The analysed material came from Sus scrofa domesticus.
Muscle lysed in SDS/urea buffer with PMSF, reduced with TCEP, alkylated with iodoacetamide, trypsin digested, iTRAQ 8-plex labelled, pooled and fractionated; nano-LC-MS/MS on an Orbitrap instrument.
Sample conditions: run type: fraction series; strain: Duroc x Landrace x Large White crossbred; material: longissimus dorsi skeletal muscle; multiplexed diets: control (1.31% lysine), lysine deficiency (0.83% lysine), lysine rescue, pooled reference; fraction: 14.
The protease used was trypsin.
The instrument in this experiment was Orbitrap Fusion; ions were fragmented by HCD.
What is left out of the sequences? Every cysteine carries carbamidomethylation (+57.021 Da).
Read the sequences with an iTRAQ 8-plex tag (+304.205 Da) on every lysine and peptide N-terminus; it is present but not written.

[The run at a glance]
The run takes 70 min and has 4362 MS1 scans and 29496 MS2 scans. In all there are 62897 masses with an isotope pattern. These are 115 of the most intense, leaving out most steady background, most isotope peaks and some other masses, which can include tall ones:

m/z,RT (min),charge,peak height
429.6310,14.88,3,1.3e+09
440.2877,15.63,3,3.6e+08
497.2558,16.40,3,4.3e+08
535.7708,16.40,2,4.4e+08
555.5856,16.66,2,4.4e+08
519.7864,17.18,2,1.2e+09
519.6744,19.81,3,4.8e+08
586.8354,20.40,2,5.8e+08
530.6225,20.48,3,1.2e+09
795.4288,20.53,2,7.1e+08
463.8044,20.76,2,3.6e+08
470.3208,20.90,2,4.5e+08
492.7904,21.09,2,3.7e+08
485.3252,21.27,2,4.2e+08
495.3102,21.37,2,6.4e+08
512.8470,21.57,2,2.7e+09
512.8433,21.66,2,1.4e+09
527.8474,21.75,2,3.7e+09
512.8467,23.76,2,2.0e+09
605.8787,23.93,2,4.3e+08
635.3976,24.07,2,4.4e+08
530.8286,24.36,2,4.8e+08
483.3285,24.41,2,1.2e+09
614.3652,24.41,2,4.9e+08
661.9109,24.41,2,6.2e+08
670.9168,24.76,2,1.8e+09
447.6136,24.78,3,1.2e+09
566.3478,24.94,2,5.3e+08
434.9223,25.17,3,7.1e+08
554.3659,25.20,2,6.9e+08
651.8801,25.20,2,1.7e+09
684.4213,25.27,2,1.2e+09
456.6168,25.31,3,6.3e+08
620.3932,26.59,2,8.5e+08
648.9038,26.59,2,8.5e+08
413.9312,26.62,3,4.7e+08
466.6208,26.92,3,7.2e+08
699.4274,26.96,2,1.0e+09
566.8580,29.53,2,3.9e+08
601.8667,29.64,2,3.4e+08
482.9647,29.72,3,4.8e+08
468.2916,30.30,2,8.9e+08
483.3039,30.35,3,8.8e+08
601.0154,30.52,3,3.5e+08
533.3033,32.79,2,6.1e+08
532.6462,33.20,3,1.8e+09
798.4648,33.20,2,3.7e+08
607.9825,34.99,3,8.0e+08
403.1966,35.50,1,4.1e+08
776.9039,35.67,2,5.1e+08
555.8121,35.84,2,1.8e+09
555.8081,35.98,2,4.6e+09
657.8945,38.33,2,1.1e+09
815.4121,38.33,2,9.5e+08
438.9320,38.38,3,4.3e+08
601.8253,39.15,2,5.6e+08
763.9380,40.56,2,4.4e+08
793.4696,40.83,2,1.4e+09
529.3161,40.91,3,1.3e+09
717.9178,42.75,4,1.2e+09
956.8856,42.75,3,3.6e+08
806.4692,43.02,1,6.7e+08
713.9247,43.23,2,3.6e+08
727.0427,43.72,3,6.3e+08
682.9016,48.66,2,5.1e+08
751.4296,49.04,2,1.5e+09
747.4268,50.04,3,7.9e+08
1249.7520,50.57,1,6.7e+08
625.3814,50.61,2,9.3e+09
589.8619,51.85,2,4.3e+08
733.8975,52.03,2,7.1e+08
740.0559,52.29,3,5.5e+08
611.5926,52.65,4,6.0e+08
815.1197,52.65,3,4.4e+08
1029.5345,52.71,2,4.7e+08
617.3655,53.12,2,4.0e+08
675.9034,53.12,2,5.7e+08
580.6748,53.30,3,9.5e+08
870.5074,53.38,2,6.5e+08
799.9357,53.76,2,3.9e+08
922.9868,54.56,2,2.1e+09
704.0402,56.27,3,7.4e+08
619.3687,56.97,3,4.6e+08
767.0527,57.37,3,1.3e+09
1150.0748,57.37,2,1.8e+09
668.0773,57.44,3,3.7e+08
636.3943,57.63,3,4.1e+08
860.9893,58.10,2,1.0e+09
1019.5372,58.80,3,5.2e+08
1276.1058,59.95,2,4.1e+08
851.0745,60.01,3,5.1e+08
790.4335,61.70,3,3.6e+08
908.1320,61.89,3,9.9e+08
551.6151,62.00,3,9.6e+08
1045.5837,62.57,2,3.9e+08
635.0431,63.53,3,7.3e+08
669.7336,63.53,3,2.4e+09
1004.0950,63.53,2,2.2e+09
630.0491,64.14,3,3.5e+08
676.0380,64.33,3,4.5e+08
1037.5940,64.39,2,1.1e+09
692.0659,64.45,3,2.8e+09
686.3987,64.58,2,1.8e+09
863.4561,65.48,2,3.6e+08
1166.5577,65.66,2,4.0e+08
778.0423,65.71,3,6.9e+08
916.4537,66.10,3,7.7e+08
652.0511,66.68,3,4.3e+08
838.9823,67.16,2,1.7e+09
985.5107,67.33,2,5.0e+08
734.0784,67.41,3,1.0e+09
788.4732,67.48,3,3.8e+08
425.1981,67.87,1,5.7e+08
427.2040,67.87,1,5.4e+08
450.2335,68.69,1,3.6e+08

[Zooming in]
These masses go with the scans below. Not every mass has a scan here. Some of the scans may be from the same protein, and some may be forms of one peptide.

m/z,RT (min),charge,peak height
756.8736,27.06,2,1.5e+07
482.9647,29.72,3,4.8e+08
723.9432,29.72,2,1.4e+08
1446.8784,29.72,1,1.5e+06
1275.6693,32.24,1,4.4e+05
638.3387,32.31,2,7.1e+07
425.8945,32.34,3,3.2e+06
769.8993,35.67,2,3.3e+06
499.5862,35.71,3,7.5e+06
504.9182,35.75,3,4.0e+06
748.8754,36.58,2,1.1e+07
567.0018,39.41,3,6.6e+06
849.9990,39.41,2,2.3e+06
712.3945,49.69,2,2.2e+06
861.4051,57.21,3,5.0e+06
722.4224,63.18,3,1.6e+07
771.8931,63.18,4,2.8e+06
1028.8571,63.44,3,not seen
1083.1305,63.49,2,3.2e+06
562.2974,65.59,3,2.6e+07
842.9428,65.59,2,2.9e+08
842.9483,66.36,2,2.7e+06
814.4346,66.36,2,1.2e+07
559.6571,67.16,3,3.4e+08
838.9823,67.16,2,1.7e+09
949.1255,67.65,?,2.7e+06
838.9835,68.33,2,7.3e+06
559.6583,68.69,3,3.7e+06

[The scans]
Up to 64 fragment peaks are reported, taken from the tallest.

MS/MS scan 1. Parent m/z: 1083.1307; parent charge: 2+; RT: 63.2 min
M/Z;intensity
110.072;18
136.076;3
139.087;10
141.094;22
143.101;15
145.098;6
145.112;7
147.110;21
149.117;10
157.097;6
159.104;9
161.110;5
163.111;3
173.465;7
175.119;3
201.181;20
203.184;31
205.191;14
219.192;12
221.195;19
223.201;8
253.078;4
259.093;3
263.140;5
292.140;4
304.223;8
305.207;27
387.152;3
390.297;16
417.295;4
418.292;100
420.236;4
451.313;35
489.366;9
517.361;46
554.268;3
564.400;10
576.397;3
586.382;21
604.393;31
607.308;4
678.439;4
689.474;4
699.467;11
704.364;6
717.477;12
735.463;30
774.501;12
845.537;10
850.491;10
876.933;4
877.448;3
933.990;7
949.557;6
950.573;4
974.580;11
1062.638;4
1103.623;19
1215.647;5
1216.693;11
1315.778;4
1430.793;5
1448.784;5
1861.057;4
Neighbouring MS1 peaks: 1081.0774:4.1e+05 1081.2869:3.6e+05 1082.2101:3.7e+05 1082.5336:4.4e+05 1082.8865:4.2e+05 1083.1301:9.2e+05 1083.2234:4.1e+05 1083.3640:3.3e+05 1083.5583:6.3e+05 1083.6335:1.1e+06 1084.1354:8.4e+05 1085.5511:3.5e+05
Labelled peaks: 451.313: y1 +K, 564.400: y2 +L, 678.439: y3 +N, 735.463: y4 +G, 850.491: y5 +D, 949.557: y6 +V, 1062.638: y7 +I, 1448.784: y11, 418.292: b1 +L, 517.361: b2 +V, 604.393: b3 +S, 717.477: b4 +I, 774.501: b5 +G, 845.537: b6 +A, 974.580: b7 +E, 1103.623: b8 +E, 1216.693: b9 +I, 1315.778: b10 +V, 1430.793: b11 +D, 586.382: b3-H2O, 699.467: b4-H2O, 390.297: a1, 489.366: a2, 576.397: a3, 259.093: internal EE, 387.152: internal GAEE
Proposed peptide: LVSIGAEEIVDGNLK
Assignment confidence: 99%
Protein: Alpha-actinin-3 isoform 1 (A0A480ST41)

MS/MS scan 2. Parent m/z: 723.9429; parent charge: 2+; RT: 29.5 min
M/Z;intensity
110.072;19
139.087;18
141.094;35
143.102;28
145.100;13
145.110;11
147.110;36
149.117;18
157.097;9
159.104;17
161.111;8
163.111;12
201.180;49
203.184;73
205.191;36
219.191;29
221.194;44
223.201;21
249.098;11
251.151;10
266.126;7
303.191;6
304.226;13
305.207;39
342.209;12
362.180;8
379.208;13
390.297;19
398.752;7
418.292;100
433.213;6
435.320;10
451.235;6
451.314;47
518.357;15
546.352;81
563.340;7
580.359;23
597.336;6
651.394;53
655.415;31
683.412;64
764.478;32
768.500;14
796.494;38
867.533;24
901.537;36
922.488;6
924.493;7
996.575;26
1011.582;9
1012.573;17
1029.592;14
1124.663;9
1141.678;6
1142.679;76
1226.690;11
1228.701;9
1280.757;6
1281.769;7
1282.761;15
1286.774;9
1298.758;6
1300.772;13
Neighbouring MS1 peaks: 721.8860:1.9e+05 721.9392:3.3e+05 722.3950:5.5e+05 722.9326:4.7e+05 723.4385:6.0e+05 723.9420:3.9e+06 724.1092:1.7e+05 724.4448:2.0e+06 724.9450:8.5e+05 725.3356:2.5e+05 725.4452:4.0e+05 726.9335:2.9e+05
Labelled peaks: 451.314: y1 +K, 580.359: y2 +E, 651.394: y3 +A, 764.478: y4 +L, 901.537: y5 +H, 1029.592: y6 +Q, 418.292: b1 +L, 546.352: b2 +Q, 683.412: b3 +H, 796.494: b4 +L, 398.752: b4 2+, 867.533: b5 +A, 996.575: b6 +E, 1011.582: y6-H2O, 1012.573: y6-NH3, 390.297: a1, 518.357: a2, 655.415: a3, 768.500: a4, 251.151: internal HL, 379.208: internal QHL, 110.072: immonium H
Proposed peptide: LQHLAEK
Assignment confidence: 98%
Protein: Alpha-actinin-3 isoform 1 (A0A480ST41)

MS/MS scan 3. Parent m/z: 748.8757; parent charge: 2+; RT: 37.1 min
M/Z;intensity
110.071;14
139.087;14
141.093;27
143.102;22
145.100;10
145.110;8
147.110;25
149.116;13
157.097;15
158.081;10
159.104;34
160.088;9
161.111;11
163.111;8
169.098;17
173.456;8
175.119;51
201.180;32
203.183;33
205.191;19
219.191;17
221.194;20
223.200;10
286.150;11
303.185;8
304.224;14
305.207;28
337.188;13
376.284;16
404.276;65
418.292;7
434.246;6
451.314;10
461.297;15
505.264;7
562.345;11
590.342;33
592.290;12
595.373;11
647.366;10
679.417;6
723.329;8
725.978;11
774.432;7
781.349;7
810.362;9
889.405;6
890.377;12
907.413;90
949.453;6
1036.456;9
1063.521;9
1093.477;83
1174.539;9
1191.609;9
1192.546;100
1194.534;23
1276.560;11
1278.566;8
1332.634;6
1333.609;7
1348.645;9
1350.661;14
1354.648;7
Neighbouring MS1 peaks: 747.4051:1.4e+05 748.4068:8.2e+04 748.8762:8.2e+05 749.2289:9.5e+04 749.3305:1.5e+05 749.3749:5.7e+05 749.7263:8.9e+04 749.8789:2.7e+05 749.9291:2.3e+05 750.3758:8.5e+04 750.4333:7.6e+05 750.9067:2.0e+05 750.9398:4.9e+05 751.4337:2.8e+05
Labelled peaks: 175.119: y1 +R, 592.290: y5, 723.329: y6 +M, 810.362: y7 +S, 907.413: y8 +P, 1036.456: y9 +E, 1093.477: y10 +G, 404.276: b1 +V, 461.297: b2 +G, 590.342: b3 +E, 774.432: b5 +PS, 286.150: y2-NH3, 889.405: y8-H2O, 890.377: y8-NH3, 376.284: a1, 562.345: a3
Proposed peptide: VGEPSMSAMQR
Assignment confidence: 99%
Protein: Alpha-actinin-3 isoform 1 (A0A480ST41)

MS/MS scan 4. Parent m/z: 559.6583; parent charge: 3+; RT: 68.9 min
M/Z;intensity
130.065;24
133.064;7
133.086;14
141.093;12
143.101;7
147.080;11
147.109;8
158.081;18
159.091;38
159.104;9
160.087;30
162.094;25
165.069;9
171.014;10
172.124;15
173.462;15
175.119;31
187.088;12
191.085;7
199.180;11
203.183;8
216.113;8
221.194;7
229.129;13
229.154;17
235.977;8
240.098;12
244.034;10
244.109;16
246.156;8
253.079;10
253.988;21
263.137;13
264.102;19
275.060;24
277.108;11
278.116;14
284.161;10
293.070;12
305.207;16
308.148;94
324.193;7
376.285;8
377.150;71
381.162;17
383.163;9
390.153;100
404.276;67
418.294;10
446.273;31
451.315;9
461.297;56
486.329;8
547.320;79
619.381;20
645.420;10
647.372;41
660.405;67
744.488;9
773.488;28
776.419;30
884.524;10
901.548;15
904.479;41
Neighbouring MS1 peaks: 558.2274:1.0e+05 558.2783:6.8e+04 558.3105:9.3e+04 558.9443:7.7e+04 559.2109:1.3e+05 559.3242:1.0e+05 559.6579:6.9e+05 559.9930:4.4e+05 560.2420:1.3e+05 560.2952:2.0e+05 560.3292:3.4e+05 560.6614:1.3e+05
Labelled peaks: 175.119: y1 +R, 246.156: y2 +A, 446.273: y4 +SI, 547.320: y5 +T, 660.405: y6 +L, 773.488: y7 +L, 901.548: y8 +Q, 404.276: b1 +V, 461.297: b2 +G, 647.372: b3 +W, 776.419: b4 +E, 904.479: b5 +Q, 229.129: y2-NH3, 884.524: y8-NH3, 376.285: a1, 619.381: a3, 216.113: internal GW-CO, 244.109: internal GW, 159.091: immonium W
Proposed peptide: VGWEQLLTSIAR
Assignment confidence: 99%
Protein: Alpha-actinin-3 isoform 1 (A0A480ST41)

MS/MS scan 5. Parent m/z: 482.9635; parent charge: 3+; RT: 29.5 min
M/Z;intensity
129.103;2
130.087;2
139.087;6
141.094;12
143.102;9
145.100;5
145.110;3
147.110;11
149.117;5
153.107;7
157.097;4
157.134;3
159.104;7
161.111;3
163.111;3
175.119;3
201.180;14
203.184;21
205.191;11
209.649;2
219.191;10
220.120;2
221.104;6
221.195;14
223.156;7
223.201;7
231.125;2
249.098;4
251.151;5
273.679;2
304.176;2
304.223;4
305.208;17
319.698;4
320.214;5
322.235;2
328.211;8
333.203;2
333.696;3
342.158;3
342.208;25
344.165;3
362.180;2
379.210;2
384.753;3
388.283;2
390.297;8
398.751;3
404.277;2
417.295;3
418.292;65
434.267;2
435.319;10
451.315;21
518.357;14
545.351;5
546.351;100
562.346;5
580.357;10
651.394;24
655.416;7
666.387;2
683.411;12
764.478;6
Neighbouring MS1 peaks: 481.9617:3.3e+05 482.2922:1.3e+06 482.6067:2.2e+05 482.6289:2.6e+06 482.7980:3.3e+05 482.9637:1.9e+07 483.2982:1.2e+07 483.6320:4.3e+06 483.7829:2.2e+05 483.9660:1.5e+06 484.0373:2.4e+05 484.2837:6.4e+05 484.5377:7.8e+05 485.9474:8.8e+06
Same neutral mass as scan 2, at another charge and at about the same time. Shared peaks include that scan's b1, b2, b3, b4 2+, y1, y2, y3 and y4.
Labelled peaks: 451.315: y1 +K, 580.357: y2 +E, 651.394: y3 +A, 764.478: y4 +L, 418.292: b1 +L, 546.351: b2 +Q, 683.411: b3 +H, 342.208: b3 2+, 398.751: b4 2+ +L, 434.267: b5 2+ +A, 562.346: y2-H2O, 666.387: b3-NH3, 333.203: b3-H2O 2+, 333.696: b3-NH3 2+, 390.297: a1, 518.357: a2, 655.416: a3, 223.156: internal HL-CO, 251.151: internal HL, 379.210: internal QHL
Proposed peptide: LQHLAEK
Assignment confidence: 98%
Protein: Alpha-actinin-3 isoform 1 (A0A480ST41)

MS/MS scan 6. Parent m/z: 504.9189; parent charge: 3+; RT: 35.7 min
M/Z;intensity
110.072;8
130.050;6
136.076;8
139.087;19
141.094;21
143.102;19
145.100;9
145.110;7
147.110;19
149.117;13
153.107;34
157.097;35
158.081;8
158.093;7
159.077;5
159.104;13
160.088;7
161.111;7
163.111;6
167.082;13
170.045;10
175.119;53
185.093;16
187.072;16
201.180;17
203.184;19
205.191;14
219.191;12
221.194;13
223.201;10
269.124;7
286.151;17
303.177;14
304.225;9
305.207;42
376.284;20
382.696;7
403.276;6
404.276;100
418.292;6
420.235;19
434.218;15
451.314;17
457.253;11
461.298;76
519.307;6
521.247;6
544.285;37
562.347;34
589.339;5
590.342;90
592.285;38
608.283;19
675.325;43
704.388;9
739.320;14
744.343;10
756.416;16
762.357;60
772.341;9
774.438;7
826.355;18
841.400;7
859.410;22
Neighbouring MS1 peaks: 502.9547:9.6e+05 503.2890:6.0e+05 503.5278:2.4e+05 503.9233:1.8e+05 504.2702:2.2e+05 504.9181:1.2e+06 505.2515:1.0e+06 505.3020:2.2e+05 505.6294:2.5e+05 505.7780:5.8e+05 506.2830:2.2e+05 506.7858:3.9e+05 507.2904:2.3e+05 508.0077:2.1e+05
Compared with scan 3, this peptide measures about 16.00 Da heavier. Shared peaks include that scan's b1, b2, b3, b5, y1 and y5. Shifted by that mass: scan 3's y6 to 739.320, y7 to 826.355.
Labelled peaks: 175.119: y1 +R, 303.177: y2 +Q, 434.218: y3 +M, 592.285: y5 +SA, 739.320: y6 +M[Oxidation], 826.355: y7 +S, 404.276: b1 +V, 461.298: b2 +G, 590.342: b3 +E, 774.438: b5 +PS, 158.093: y1-NH3, 286.151: y2-NH3, 675.325: y6-CH4SO, 762.357: y7-CH4SO, 859.410: y8-CH4SO, 756.416: b5-H2O, 376.284: a1, 562.347: a3, 157.097: internal PS-CO, 159.077: internal SA, 167.082: internal PS-H2O, 185.093: internal PS, 187.072: internal GE
Proposed peptide: VGEPSM[Oxidation]SAMQR
Assignment confidence: 55%
Next best: VGEPSMSAM[Oxidation]QR [40%]
Same sequence; the site is what is uncertain.
Protein: Alpha-actinin-3 isoform 1 (A0A480ST41)

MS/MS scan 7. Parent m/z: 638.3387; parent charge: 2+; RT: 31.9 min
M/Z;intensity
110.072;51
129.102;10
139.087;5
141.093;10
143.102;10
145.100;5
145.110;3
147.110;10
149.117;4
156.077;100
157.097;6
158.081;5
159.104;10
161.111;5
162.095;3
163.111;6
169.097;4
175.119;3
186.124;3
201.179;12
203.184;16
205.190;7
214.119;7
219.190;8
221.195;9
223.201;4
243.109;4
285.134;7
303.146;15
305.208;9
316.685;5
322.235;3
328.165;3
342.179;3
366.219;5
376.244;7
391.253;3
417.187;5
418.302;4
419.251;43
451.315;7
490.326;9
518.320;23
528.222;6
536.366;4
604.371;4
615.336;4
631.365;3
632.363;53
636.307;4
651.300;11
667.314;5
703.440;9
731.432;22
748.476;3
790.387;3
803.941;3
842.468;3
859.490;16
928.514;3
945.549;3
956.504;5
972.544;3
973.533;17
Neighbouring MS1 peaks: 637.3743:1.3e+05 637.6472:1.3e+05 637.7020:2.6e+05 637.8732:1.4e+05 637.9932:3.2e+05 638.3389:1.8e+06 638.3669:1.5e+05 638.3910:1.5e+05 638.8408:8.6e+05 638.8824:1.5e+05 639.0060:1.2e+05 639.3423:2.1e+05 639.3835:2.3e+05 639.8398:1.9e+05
Labelled peaks: 156.077: y1 +H, 303.146: y2 +F, 417.187: y3 +N, 419.251: b1 +N, 518.320: b2 +V, 632.363: b3 +N, 731.432: b4 +V, 859.490: b5 +Q, 973.533: b6 +N, 285.134: y2-H2O, 528.222: y4-NH3, 615.336: b3-NH3, 842.468: b5-NH3, 956.504: b6-NH3, 391.253: a1, 490.326: a2, 604.371: a3, 703.440: a4, 186.124: internal VN-CO, 214.119: internal VN, 243.109: internal QN, 342.179: internal NVQ, 110.072: immonium H
Proposed peptide: NVNVQNFH
Assignment confidence: 99%
Protein: Alpha-actinin-3 isoform 1 (A0A480ST41)

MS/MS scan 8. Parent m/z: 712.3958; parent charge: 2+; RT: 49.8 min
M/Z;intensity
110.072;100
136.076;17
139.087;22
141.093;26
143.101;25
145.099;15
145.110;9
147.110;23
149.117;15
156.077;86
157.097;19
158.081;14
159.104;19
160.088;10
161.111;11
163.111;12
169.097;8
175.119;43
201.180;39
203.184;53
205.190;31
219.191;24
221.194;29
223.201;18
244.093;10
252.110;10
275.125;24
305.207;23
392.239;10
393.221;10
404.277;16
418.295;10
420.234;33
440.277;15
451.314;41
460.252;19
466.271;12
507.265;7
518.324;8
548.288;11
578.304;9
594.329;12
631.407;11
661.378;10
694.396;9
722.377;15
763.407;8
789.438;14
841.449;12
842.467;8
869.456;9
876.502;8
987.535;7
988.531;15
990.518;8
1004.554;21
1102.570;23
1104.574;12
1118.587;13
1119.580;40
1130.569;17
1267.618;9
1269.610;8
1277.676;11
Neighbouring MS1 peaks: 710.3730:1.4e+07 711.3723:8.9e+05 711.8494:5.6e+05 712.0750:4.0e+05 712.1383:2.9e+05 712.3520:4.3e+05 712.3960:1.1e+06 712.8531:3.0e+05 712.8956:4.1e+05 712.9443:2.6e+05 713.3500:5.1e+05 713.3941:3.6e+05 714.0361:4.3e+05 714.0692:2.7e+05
Labelled peaks: 175.119: y1 +R, 393.221: y3 +FA, 763.407: y6 +QLE, 876.502: y7 +L, 1004.554: y8 +Q, 420.234: b1 +D, 548.288: b2 +Q, 661.378: b3 +L, 789.438: b4 +Q, 987.535: y8-NH3, 392.239: a1
Proposed peptide: DQLQLEFAR
Assignment confidence: 80%
Protein: Alpha-actinin-3 isoform 1 (A0A480ST41), if the peptide is right

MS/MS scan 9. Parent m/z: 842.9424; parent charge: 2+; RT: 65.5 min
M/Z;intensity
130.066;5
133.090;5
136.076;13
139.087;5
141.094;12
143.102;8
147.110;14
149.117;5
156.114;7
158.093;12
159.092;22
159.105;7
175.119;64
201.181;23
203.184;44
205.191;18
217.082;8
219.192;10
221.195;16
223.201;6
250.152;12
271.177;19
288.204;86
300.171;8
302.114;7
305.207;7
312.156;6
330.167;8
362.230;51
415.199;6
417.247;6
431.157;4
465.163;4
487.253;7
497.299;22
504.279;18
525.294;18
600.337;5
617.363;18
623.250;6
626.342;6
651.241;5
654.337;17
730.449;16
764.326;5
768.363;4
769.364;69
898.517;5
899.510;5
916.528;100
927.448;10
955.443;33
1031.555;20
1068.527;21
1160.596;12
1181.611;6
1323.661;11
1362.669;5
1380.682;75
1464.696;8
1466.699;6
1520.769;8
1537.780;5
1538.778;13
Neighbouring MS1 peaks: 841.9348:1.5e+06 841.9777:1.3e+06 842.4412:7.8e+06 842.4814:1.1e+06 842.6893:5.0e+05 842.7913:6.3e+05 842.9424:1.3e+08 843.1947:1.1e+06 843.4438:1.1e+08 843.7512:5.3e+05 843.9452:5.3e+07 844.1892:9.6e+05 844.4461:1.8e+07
Labelled peaks: 175.119: y1 +R, 288.204: y2 +I, 417.247: y3 +E, 504.279: y4 +S, 617.363: y5 +L, 730.449: y6 +L, 916.528: y7 +W, 1031.555: y8 +D, 1160.596: y9 +E, 1323.661: y10 +Y, 525.294: b2 +GY, 654.337: b3 +E, 769.364: b4 +D, 955.443: b5 +W, 1068.527: b6 +L, 1181.611: b7 +L, 158.093: y1-NH3, 271.177: y2-NH3, 487.253: y4-NH3, 600.337: y5-NH3, 898.517: y7-H2O, 899.510: y7-NH3, 497.299: a2, 626.342: a3, 927.448: a5, 217.082: internal SE, 300.171: internal WL, 302.114: internal DW, 312.156: internal LSE-H2O, 330.167: internal LSE, 415.199: internal DWL, 431.157: internal EDW, 136.076: immonium Y, 159.092: immonium W
Proposed peptide: GYEDWLLSEIR
Assignment confidence: 99%
Protein: Alpha-actinin-3 isoform 1 (A0A480ST41)

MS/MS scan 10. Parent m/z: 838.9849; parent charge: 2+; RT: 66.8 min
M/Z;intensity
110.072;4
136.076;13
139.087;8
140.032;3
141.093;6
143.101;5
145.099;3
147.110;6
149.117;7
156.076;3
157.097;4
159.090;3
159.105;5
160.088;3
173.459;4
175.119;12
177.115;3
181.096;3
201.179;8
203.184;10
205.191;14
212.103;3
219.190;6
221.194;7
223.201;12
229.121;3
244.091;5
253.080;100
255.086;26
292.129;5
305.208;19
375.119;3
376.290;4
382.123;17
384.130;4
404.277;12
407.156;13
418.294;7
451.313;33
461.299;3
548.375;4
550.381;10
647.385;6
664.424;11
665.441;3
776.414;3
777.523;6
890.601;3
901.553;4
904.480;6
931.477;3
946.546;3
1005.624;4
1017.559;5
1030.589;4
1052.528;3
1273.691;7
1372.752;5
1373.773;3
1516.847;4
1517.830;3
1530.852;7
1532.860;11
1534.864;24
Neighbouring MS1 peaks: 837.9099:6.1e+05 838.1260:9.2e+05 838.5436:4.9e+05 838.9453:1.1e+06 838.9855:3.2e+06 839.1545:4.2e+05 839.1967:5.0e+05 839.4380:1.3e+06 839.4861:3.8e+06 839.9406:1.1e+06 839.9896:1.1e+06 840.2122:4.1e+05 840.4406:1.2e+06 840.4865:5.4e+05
The same neutral mass as scan 4, in a different charge state, but 2 min earlier. The peaks in common include scan 4's b1, b2, b3, b4, b5, y1 and y8.
Labelled peaks: 175.119: y1 +R, 901.553: y8, 1030.589: y9 +E, 1273.691: y11 +GW, 404.277: b1 +V, 461.299: b2 +G, 647.385: b3 +W, 776.414: b4 +E, 904.480: b5 +Q, 1017.559: b6 +L, 376.290: a1, 159.090: immonium W
Proposed peptide: VGWEQLLTSIAR
Assignment confidence: 90%
Protein: Alpha-actinin-3 isoform 1 (A0A480ST41)

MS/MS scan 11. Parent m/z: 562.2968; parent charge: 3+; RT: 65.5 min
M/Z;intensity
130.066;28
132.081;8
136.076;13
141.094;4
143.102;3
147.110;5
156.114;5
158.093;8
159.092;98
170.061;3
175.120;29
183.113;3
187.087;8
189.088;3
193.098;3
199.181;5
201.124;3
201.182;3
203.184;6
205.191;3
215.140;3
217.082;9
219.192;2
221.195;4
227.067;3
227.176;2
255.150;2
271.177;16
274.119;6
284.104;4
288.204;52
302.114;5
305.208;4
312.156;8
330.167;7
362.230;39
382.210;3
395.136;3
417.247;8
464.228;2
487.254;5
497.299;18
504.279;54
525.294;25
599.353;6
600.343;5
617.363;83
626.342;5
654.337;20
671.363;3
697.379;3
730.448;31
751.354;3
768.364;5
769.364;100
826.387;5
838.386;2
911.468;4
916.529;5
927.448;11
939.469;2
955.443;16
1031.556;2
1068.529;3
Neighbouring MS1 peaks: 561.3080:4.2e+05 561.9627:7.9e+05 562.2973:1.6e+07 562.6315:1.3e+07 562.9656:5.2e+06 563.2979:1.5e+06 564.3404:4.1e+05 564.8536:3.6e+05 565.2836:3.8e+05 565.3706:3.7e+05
Same neutral mass as scan 9, in a different charge state and at about the same time. Recurring here: scan 9's y1, y2, y3, y4, y5, y6, y7 and y8.
Labelled peaks: 175.120: y1 +R, 288.204: y2 +I, 417.247: y3 +E, 504.279: y4 +S, 617.363: y5 +L, 730.448: y6 +L, 916.529: y7 +W, 1031.556: y8 +D, 525.294: b2 +GY, 654.337: b3 +E, 769.364: b4 +D, 955.443: b5 +W, 1068.529: b6 +L, 158.093: y1-NH3, 271.177: y2-NH3, 487.254: y4-NH3, 599.353: y5-H2O, 600.343: y5-NH3, 751.354: b4-H2O, 497.299: a2, 626.342: a3, 927.448: a5, 183.113: internal LS-H2O, 189.088: internal SE-CO, 199.181: internal LL-CO, 201.124: internal LS, 217.082: internal SE, 227.176: internal LL, 274.119: internal DW-CO, 302.114: internal DW, 312.156: internal LSE-H2O, 330.167: internal LSE, 136.076: immonium Y, 159.092: immonium W
Proposed peptide: GYEDWLLSEIR
Assignment confidence: 99%
Protein: Alpha-actinin-3 isoform 1 (A0A480ST41)

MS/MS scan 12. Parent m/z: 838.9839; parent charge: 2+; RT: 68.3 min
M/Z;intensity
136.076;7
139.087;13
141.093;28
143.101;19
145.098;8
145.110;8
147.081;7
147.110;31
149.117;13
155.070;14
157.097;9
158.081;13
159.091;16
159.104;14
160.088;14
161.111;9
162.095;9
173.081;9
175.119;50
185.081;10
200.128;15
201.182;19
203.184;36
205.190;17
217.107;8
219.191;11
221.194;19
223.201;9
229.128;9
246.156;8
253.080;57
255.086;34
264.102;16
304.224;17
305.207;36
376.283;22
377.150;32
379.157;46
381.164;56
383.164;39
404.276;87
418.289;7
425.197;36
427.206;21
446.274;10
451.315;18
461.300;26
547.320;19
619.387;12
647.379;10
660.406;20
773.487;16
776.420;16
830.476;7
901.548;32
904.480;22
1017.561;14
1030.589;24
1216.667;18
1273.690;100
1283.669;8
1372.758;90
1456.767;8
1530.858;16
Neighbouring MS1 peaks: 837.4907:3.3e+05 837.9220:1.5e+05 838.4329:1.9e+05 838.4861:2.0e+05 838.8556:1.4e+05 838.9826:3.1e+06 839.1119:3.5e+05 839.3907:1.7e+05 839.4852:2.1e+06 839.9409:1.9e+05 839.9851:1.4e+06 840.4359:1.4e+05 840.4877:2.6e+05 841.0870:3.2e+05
Same neutral mass as scan 4, in a different charge state. Shared peaks include scan 4's b5, y1, y2, y4, y5, y6, y7 and y8.
Labelled peaks: 175.119: y1 +R, 246.156: y2 +A, 446.274: y4 +SI, 547.320: y5 +T, 660.406: y6 +L, 773.487: y7 +L, 901.548: y8 +Q, 1030.589: y9 +E, 1216.667: y10 +W, 1273.690: y11 +G, 404.276: b1 +V, 461.300: b2 +G, 647.379: b3 +W, 776.420: b4 +E, 904.480: b5 +Q, 1017.561: b6 +L, 229.128: y2-NH3, 376.283: a1, 619.387: a3, 830.476: parent-NH3 2+, 159.091: immonium W
Proposed peptide: VGWEQLLTSIAR
Assignment confidence: 99%
Protein: Alpha-actinin-3 isoform 1 (A0A480ST41)

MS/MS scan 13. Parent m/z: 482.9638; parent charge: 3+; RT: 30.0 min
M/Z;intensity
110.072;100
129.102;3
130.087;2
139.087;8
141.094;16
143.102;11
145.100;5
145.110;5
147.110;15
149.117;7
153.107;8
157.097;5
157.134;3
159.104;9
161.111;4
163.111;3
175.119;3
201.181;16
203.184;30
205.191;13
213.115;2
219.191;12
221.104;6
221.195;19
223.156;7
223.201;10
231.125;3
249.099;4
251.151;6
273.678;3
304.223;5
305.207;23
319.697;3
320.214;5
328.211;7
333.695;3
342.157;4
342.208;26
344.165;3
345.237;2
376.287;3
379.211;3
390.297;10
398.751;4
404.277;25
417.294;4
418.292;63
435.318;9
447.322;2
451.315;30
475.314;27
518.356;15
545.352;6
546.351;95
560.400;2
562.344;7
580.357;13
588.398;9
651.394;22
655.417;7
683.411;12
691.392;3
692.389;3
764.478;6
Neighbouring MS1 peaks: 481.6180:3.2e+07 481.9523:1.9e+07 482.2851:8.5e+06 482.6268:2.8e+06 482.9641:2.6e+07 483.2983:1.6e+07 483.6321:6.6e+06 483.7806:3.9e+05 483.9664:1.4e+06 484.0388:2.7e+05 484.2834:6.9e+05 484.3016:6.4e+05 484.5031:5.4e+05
Same precursor as scan 5 and at about the same time. The peaks in common include scan 5's b2, b3, b3 2+, b4 2+, y1, y2, y3 and y4.
Labelled peaks: 451.315: y1 +K, 580.357: y2 +E, 651.394: y3 +A, 764.478: y4 +L, 418.292: b1 +L, 546.351: b2 +Q, 683.411: b3 +H, 342.208: b3 2+, 398.751: b4 2+ +L, 562.344: y2-H2O, 333.695: b3-NH3 2+, 390.297: a1, 518.356: a2, 655.417: a3, 110.072: immonium H
Proposed peptide: LQHLAEK
Assignment confidence: 98%
Protein: Alpha-actinin-3 isoform 1 (A0A480ST41)

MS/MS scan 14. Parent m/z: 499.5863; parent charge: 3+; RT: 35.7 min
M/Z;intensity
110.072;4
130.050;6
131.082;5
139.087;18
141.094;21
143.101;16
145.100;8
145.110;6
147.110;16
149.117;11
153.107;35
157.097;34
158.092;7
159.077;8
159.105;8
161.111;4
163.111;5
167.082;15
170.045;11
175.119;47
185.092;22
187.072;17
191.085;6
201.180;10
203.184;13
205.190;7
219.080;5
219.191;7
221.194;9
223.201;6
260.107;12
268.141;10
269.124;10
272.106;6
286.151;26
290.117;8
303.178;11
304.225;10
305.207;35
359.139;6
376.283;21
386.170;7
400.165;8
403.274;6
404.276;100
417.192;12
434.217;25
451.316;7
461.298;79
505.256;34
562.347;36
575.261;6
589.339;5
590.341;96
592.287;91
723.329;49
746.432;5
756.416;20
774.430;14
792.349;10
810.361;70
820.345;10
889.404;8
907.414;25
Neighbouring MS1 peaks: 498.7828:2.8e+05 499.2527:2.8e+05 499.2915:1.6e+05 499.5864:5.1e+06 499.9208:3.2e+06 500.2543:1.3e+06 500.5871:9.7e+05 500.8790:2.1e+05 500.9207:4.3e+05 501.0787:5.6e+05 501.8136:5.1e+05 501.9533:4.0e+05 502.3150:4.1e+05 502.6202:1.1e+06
The same neutral mass as scan 3, in a different charge state. The peaks in common include that scan's b2, b3, b5, y1, y5, y6, y7 and y8.
Labelled peaks: 175.119: y1 +R, 303.178: y2 +Q, 434.217: y3 +M, 505.256: y4 +A, 592.287: y5 +S, 723.329: y6 +M, 810.361: y7 +S, 907.414: y8 +P, 404.276: b1 +V, 461.298: b2 +G, 590.341: b3 +E, 774.430: b5 +PS, 158.092: y1-NH3, 286.151: y2-NH3, 417.192: y3-NH3, 575.261: y5-NH3, 792.349: y7-H2O, 889.404: y8-H2O, 756.416: b5-H2O, 376.283: a1, 562.347: a3, 746.432: a5, 131.082: internal SA-CO, 157.097: internal PS-CO, 159.077: internal SA, 167.082: internal PS-H2O, 185.092: internal PS, 187.072: internal GE, 191.085: internal SM-CO, 219.080: internal SM, 260.107: internal MQ, 272.106: internal MSA-H2O, 290.117: internal MSA
Proposed peptide: VGEPSMSAMQR
Assignment confidence: 99%
Protein: Alpha-actinin-3 isoform 1 (A0A480ST41)

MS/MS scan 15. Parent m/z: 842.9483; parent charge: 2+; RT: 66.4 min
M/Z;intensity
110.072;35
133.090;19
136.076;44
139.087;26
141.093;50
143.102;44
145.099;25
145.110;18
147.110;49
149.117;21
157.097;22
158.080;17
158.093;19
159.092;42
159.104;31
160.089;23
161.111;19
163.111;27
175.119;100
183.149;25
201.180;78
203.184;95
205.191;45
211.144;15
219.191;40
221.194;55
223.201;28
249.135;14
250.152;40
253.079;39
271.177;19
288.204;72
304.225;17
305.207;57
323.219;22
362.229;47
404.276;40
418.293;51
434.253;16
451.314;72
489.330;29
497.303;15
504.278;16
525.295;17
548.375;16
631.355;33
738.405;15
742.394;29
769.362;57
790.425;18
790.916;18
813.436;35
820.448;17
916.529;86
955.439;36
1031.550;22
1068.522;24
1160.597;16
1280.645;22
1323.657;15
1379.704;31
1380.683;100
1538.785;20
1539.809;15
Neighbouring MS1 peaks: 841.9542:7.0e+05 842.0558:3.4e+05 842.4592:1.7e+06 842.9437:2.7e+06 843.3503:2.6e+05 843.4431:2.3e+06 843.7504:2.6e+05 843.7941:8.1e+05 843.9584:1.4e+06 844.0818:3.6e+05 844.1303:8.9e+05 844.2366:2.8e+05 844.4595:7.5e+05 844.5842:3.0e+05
Same precursor as scan 9. The peaks in common include that scan's b6, y1, y2, y4, y7, y8, y9 and y10.
Labelled peaks: 175.119: y1 +R, 288.204: y2 +I, 504.278: y4 +SE, 916.529: y7 +WLL, 1031.550: y8 +D, 1160.597: y9 +E, 1323.657: y10 +Y, 362.229: b1 +G, 525.295: b2 +Y, 769.362: b4 +ED, 955.439: b5 +W, 1068.522: b6 +L, 158.093: y1-NH3, 271.177: y2-NH3, 1379.704: b9-H2O, 497.303: a2, 136.076: immonium Y, 159.092: immonium W
Proposed peptide: GYEDWLLSEIR
Assignment confidence: 99%
Protein: Alpha-actinin-3 isoform 1 (A0A480ST41)

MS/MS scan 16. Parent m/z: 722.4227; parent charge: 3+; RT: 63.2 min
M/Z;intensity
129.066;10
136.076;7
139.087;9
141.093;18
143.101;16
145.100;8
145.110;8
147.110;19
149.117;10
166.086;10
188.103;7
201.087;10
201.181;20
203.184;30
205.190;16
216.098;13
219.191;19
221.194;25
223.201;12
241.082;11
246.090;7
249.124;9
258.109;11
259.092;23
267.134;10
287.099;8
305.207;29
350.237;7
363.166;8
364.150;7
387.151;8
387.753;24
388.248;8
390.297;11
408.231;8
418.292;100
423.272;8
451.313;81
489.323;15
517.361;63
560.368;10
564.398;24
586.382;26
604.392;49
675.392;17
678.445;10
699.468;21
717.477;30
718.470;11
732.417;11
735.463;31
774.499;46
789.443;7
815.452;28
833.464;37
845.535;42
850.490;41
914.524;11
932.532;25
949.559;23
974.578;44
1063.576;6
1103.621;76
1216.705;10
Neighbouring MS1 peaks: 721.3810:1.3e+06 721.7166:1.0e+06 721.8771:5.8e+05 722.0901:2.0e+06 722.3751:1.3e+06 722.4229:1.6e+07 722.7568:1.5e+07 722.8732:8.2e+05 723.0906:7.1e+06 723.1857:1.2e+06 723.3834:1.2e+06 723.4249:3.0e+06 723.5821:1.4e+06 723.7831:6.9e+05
Same neutral mass as scan 1, in a different charge state and at about the same time. Recurring here: scan 1's b8, b9, y1, y2, y3, y4, y5 and y6.
Labelled peaks: 451.313: y1 +K, 564.398: y2 +L, 678.445: y3 +N, 735.463: y4 +G, 850.490: y5 +D, 949.559: y6 +V, 418.292: b1 +L, 517.361: b2 +V, 604.392: b3 +S, 717.477: b4 +I, 774.499: b5 +G, 845.535: b6 +A, 974.578: b7 +E, 1103.621: b8 +E, 1216.705: b9 +I, 833.464: y5-NH3, 932.532: y6-NH3, 586.382: b3-H2O, 699.468: b4-H2O, 390.297: a1, 129.066: internal GA, 201.087: internal AE, 241.082: internal EE-H2O, 258.109: internal GAE, 259.092: internal EE, 287.099: internal DGN, 387.151: internal GAEE
Proposed peptide: LVSIGAEEIVDGNLK
Assignment confidence: 99%
Protein: Alpha-actinin-3 isoform 1 (A0A480ST41)

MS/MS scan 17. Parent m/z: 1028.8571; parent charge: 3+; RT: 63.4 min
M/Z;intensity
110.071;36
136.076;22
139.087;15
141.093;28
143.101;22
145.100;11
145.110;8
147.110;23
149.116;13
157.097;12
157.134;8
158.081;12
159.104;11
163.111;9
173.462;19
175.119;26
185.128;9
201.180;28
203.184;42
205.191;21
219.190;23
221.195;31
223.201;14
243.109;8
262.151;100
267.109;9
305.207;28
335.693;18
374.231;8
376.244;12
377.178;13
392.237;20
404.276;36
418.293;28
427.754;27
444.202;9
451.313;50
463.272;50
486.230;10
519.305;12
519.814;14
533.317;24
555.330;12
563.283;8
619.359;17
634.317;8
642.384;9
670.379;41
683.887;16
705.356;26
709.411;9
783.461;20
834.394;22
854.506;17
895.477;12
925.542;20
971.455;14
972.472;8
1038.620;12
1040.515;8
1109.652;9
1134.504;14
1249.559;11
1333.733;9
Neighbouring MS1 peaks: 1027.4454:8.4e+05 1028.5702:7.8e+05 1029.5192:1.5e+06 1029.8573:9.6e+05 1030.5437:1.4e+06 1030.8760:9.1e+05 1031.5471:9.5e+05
Labelled peaks: 175.119: y1 +R, 262.151: y2 +S, 377.178: y3 +N[Deamidated], 563.283: y5 +SV, 634.317: y6 +A, 705.356: y7 +A, 834.394: y8 +E, 971.455: y9 +H, 486.230: y9 2+, 1134.504: y10 +Y, 1249.559: y11 +D, 404.276: b1 +V, 533.317: b2 +E, 670.379: b3 +H, 335.693: b3 2+, 783.461: b4 +I, 392.237: b4 2+, 854.506: b5 +A, 427.754: b5 2+, 925.542: b6 +A, 463.272: b6 2+, 1038.620: b7 +L, 519.814: b7 2+, 1109.652: b8 +A, 555.330: b8 2+, 619.359: b9 2+ +Q, 683.887: b10 2+ +E, 642.384: a3, 157.134: internal IA-CO, 185.128: internal IA, 267.109: internal EH, 110.071: immonium H, 136.076: immonium Y
Proposed peptide: VEHIAALAQELNELDYHEAASVN[Deamidated]SR
Assignment confidence: 99%
Protein: Alpha-actinin-3 isoform 1 (A0A480ST41)

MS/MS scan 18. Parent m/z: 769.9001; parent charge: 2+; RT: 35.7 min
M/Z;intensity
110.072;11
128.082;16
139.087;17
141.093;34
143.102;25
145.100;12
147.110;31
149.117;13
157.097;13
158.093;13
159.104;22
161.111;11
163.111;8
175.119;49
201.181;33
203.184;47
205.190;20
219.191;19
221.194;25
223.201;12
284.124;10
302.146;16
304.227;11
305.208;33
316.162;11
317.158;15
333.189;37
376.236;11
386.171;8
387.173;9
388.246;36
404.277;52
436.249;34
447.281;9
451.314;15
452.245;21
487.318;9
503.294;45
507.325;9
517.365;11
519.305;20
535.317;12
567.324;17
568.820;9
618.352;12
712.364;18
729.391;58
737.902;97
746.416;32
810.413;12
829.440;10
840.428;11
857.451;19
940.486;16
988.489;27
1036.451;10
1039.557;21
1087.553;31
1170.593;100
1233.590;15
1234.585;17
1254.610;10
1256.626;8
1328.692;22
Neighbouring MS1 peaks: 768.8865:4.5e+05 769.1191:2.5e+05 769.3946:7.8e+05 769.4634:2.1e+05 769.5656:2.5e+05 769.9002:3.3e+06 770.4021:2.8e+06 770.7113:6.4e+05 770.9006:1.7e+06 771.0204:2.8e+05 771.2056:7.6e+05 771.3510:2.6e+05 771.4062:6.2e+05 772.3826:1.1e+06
Labelled peaks: 175.119: y1 +R, 333.189: y3 +GT, 503.294: y5 +GL, 729.391: y7 +PE, 857.451: y8 +Q, 988.489: y9 +M, 1087.553: y10 +V, 452.245: b1 +M[Oxidation], 810.413: b4 +VMQ, 158.093: y1-NH3, 316.162: y3-NH3, 712.364: y7-NH3, 840.428: y8-NH3, 487.318: b2-CH4SO, 746.416: b4-CH4SO, 737.902: parent-CH4SO 2+, 284.124: internal PEG
Proposed peptide: M[Oxidation]VMQPEGLGTR
Assignment confidence: 95%
Protein: Alpha-actinin-3 isoform 1 (A0A480ST41)

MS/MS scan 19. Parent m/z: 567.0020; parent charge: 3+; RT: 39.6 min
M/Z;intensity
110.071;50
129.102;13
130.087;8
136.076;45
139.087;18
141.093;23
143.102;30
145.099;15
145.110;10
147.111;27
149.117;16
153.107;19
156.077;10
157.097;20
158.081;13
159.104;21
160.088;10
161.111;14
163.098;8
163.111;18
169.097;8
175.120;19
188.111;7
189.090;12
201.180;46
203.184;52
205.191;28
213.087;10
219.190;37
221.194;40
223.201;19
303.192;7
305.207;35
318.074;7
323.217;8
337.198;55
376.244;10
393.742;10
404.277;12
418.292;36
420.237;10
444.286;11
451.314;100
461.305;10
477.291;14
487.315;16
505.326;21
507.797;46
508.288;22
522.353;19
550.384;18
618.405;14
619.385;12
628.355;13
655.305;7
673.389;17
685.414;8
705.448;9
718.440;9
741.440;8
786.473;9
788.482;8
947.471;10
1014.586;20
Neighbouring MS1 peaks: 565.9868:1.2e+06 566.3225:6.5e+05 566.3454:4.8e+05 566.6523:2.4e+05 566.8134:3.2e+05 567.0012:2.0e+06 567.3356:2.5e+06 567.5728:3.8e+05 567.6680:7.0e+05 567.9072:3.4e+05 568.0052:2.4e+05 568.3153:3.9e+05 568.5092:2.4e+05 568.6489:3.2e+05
Labelled peaks: 451.314: y1 +K, 522.353: y2 +A, 685.414: y3 +Y, 461.305: b1 +R, 673.389: b3 +PD, 337.198: b3 2+, 786.473: b4 +L, 393.742: b4 2+, 1014.586: b6 +ID, 507.797: b6 2+, 505.326: y2-NH3, 136.076: immonium Y
Proposed peptide: RPDLIDYAK
Assignment confidence: 99%
Protein: Alpha-actinin-3 isoform 1 (A0A480ST41)

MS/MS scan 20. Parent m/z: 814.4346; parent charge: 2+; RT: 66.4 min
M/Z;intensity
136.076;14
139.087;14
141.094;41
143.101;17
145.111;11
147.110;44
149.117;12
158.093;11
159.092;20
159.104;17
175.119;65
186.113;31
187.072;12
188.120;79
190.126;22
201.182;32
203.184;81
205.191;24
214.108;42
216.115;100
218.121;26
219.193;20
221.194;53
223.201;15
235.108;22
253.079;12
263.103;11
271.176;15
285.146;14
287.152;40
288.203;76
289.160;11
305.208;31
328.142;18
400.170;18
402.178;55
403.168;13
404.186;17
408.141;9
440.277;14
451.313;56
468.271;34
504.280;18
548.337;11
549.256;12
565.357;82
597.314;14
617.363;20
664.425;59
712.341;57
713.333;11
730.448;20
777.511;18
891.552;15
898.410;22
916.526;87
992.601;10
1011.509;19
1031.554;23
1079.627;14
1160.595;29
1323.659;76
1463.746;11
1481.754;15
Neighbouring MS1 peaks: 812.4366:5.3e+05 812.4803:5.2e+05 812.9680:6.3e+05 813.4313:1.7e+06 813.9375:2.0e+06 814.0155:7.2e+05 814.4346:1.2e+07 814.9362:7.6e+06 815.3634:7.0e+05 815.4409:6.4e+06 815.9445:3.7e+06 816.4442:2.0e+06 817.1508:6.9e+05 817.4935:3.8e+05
Relative to scan 11, the neutral mass is about 57.01 Da lighter. The peaks in common include that scan's y1, y2, y4, y5, y6, y7 and y8. Shifted by that mass: that scan's b3 to 597.314 (b2 here), b4 to 712.341 (b3 here), b6 to 1011.509 (b5 here).
Labelled peaks: 175.119: y1 +R, 288.203: y2 +I, 504.280: y4 +SE, 617.363: y5 +L, 730.448: y6 +L, 916.526: y7 +W, 1031.554: y8 +D, 1160.595: y9 +E, 597.314: b2 +YE, 712.341: b3 +D, 1011.509: b5 +WL, 158.093: y1-NH3, 271.176: y2-NH3, 440.277: a1, 136.076: immonium Y, 159.092: immonium W
Proposed peptide: YEDWLLSEIR
Assignment confidence: 99%
Protein: Alpha-actinin-3 isoform 1 (A0A480ST41)

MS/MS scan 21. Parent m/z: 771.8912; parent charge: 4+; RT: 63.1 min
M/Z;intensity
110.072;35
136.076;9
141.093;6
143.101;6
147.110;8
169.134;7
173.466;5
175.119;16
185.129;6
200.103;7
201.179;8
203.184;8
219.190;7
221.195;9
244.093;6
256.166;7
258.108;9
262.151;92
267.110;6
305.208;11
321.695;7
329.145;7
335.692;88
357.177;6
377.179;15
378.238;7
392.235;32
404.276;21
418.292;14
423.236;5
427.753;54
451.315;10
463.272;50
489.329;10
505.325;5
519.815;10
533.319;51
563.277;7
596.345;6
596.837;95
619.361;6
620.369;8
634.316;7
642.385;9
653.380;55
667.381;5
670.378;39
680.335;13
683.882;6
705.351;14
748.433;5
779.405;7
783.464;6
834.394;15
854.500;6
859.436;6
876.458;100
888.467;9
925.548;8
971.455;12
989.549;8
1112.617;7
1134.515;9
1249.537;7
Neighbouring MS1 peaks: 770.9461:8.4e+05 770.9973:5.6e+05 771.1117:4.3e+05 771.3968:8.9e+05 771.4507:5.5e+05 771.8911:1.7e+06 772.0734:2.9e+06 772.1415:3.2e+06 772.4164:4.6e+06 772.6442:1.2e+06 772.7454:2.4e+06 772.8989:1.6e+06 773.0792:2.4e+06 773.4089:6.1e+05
The same neutral mass as scan 17, in a different charge state and at about the same time. Shared peaks include scan 17's y3, y5, y6, y7, y8, y9, y10 and y11.
Labelled peaks: 175.119: y1 +R, 262.151: y2 +S, 377.179: y3 +N[Deamidated], 563.277: y5 +SV, 634.316: y6 +A, 705.351: y7 +A, 834.394: y8 +E, 971.455: y9 +H, 1134.515: y10 +Y, 1249.537: y11 +D, 404.276: b1 +V, 533.319: b2 +E, 670.378: b3 +H, 335.692: b3 2+, 783.464: b4 +I, 392.235: b4 2+, 854.500: b5 +A, 427.753: b5 2+, 925.548: b6 +A, 463.272: b6 2+, 519.815: b7 2+ +L, 619.361: b9 2+ +AQ, 683.882: b10 2+ +E, 505.325: a2, 642.385: a3, 185.129: internal IA, 200.103: internal AQ, 244.093: internal NE, 256.166: internal IAA, 258.108: internal QE, 267.110: internal EH, 329.145: internal AQE, 357.177: internal ELN, 110.072: immonium H, 136.076: immonium Y
Proposed peptide: VEHIAALAQELNELDYHEAASVN[Deamidated]SR
Assignment confidence: 99%
Protein: Alpha-actinin-3 isoform 1 (A0A480ST41)

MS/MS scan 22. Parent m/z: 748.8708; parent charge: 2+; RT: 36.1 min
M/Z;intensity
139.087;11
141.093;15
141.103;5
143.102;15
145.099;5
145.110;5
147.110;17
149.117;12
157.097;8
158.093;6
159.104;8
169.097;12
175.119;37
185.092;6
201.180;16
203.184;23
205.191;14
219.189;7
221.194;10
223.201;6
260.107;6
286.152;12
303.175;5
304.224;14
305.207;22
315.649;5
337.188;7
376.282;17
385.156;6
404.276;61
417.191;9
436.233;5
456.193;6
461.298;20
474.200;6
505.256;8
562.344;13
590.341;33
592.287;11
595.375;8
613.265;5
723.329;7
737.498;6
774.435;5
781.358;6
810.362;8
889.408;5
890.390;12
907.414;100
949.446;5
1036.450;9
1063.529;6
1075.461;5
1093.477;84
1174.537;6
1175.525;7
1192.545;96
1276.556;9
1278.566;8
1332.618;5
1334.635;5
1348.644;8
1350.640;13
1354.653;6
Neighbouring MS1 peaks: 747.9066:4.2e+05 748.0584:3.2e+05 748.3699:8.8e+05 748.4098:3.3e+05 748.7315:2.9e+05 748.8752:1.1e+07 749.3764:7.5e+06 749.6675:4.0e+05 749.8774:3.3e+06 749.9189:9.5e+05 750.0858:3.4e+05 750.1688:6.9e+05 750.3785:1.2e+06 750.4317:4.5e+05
Same precursor as scan 3. Recurring here: that scan's b5, y1, y5, y6, y7, y8, y9 and y10.
Labelled peaks: 175.119: y1 +R, 303.175: y2 +Q, 505.256: y4 +AM, 592.287: y5 +S, 723.329: y6 +M, 810.362: y7 +S, 907.414: y8 +P, 1036.450: y9 +E, 1093.477: y10 +G, 404.276: b1 +V, 461.298: b2 +G, 590.341: b3 +E, 774.435: b5 +PS, 1063.529: b8 +MSA, 158.093: y1-NH3, 286.152: y2-NH3, 417.191: y3-NH3, 889.408: y8-H2O, 890.390: y8-NH3, 1075.461: y10-H2O, 376.282: a1, 562.344: a3, 157.097: internal PS-CO, 185.092: internal PS, 260.107: internal MQ, 474.200: internal PSMSA
Proposed peptide: VGEPSMSAMQR
Assignment confidence: 99%
Protein: Alpha-actinin-3 isoform 1 (A0A480ST41)

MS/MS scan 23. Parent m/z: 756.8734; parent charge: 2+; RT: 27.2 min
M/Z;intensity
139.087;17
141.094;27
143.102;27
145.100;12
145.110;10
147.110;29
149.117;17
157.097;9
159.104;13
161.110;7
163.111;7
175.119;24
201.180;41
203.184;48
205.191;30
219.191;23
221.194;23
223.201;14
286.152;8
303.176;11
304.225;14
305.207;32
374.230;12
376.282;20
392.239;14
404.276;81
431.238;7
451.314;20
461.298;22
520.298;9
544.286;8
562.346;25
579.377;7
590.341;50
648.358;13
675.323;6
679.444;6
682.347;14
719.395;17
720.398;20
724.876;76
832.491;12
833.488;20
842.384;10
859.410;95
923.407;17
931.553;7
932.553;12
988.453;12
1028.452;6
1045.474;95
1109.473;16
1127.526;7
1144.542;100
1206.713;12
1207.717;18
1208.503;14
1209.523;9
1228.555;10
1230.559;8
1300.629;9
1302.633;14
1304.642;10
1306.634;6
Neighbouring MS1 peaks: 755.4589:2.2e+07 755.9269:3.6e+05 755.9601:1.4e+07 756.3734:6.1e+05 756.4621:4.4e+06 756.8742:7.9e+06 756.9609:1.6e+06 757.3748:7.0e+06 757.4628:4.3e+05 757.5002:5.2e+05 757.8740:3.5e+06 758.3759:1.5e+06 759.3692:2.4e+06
Relative to scan 14, the neutral mass is about 16.00 Da heavier. Shared peaks include that scan's b1, b2, b3, y1 and y2. Moved by the same mass: that scan's y8 to 923.407.
Labelled peaks: 175.119: y1 +R, 303.176: y2 +Q, 923.407: y8, 1109.473: y10 +GE, 404.276: b1 +V, 461.298: b2 +G, 590.341: b3 +E, 286.152: y2-NH3, 544.286: y5-CH4SO, 675.323: y6-CH4SO, 859.410: y8-CH4SO, 988.453: y9-CH4SO, 1045.474: y10-CH4SO, 376.282: a1, 562.346: a3, 724.876: parent-CH4SO 2+
Proposed peptide: VGEPSMSAM[Oxidation]QR
Assignment confidence: 55%
Next best: VGEPSM[Oxidation]SAMQR [45%]
Same sequence; the site is what is uncertain.
Protein: Alpha-actinin-3 isoform 1 (A0A480ST41)

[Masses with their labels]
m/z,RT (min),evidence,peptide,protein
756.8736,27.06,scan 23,VGEPSMSAM[Oxidation]QR (site uncertain),Alpha-actinin-3 isoform 1 (A0A480ST41)
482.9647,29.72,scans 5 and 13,LQHLAEK,Alpha-actinin-3 isoform 1 (A0A480ST41)
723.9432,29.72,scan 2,LQHLAEK,Alpha-actinin-3 isoform 1 (A0A480ST41)
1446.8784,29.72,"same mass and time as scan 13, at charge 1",LQHLAEK,Alpha-actinin-3 isoform 1 (A0A480ST41)
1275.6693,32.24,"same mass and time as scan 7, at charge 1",NVNVQNFH,Alpha-actinin-3 isoform 1 (A0A480ST41)
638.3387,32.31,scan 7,NVNVQNFH,Alpha-actinin-3 isoform 1 (A0A480ST41)
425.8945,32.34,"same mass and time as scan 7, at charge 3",NVNVQNFH,Alpha-actinin-3 isoform 1 (A0A480ST41)
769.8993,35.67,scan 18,M[Oxidation]VMQPEGLGTR,Alpha-actinin-3 isoform 1 (A0A480ST41)
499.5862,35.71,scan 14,VGEPSMSAMQR,Alpha-actinin-3 isoform 1 (A0A480ST41)
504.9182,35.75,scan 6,VGEPSM[Oxidation]SAMQR (site uncertain),Alpha-actinin-3 isoform 1 (A0A480ST41)
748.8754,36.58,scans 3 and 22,VGEPSMSAMQR,Alpha-actinin-3 isoform 1 (A0A480ST41)
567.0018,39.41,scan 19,RPDLIDYAK,Alpha-actinin-3 isoform 1 (A0A480ST41)
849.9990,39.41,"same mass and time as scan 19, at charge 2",RPDLIDYAK,Alpha-actinin-3 isoform 1 (A0A480ST41)
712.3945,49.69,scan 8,DQLQLEFAR (uncertain),"Alpha-actinin-3 isoform 1 (A0A480ST41), if the peptide is right"
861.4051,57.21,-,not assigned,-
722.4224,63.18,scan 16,LVSIGAEEIVDGNLK,Alpha-actinin-3 isoform 1 (A0A480ST41)
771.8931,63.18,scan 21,VEHIAALAQELNELDYHEAASVN[Deamidated]SR,Alpha-actinin-3 isoform 1 (A0A480ST41)
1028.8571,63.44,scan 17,VEHIAALAQELNELDYHEAASVN[Deamidated]SR,Alpha-actinin-3 isoform 1 (A0A480ST41)
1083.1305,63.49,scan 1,LVSIGAEEIVDGNLK,Alpha-actinin-3 isoform 1 (A0A480ST41)
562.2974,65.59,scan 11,GYEDWLLSEIR,Alpha-actinin-3 isoform 1 (A0A480ST41)
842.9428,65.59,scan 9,GYEDWLLSEIR,Alpha-actinin-3 isoform 1 (A0A480ST41)
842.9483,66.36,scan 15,GYEDWLLSEIR,Alpha-actinin-3 isoform 1 (A0A480ST41)
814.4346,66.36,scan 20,YEDWLLSEIR,Alpha-actinin-3 isoform 1 (A0A480ST41)
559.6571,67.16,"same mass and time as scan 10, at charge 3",VGWEQLLTSIAR,Alpha-actinin-3 isoform 1 (A0A480ST41)
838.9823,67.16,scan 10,VGWEQLLTSIAR,Alpha-actinin-3 isoform 1 (A0A480ST41)
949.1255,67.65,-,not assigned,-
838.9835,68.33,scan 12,VGWEQLLTSIAR,Alpha-actinin-3 isoform 1 (A0A480ST41)
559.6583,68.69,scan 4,VGWEQLLTSIAR,Alpha-actinin-3 isoform 1 (A0A480ST41)

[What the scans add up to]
- Scans 1, 2, 3, 4, 5, 6, 7, 9, 10, 11, 12, 13, 14, 15, 16, 17, 18, 19, 20, 21, 22 and 23: 10 peptides of Alpha-actinin-3 isoform 1 (A0A480ST41). These scans cover residues 3-13, 122-136, 178-185, 202-210, 316-326, 392-402, 407-413, 466-490 and 730-741 of its 904 residues. Scan 8 may belong here too.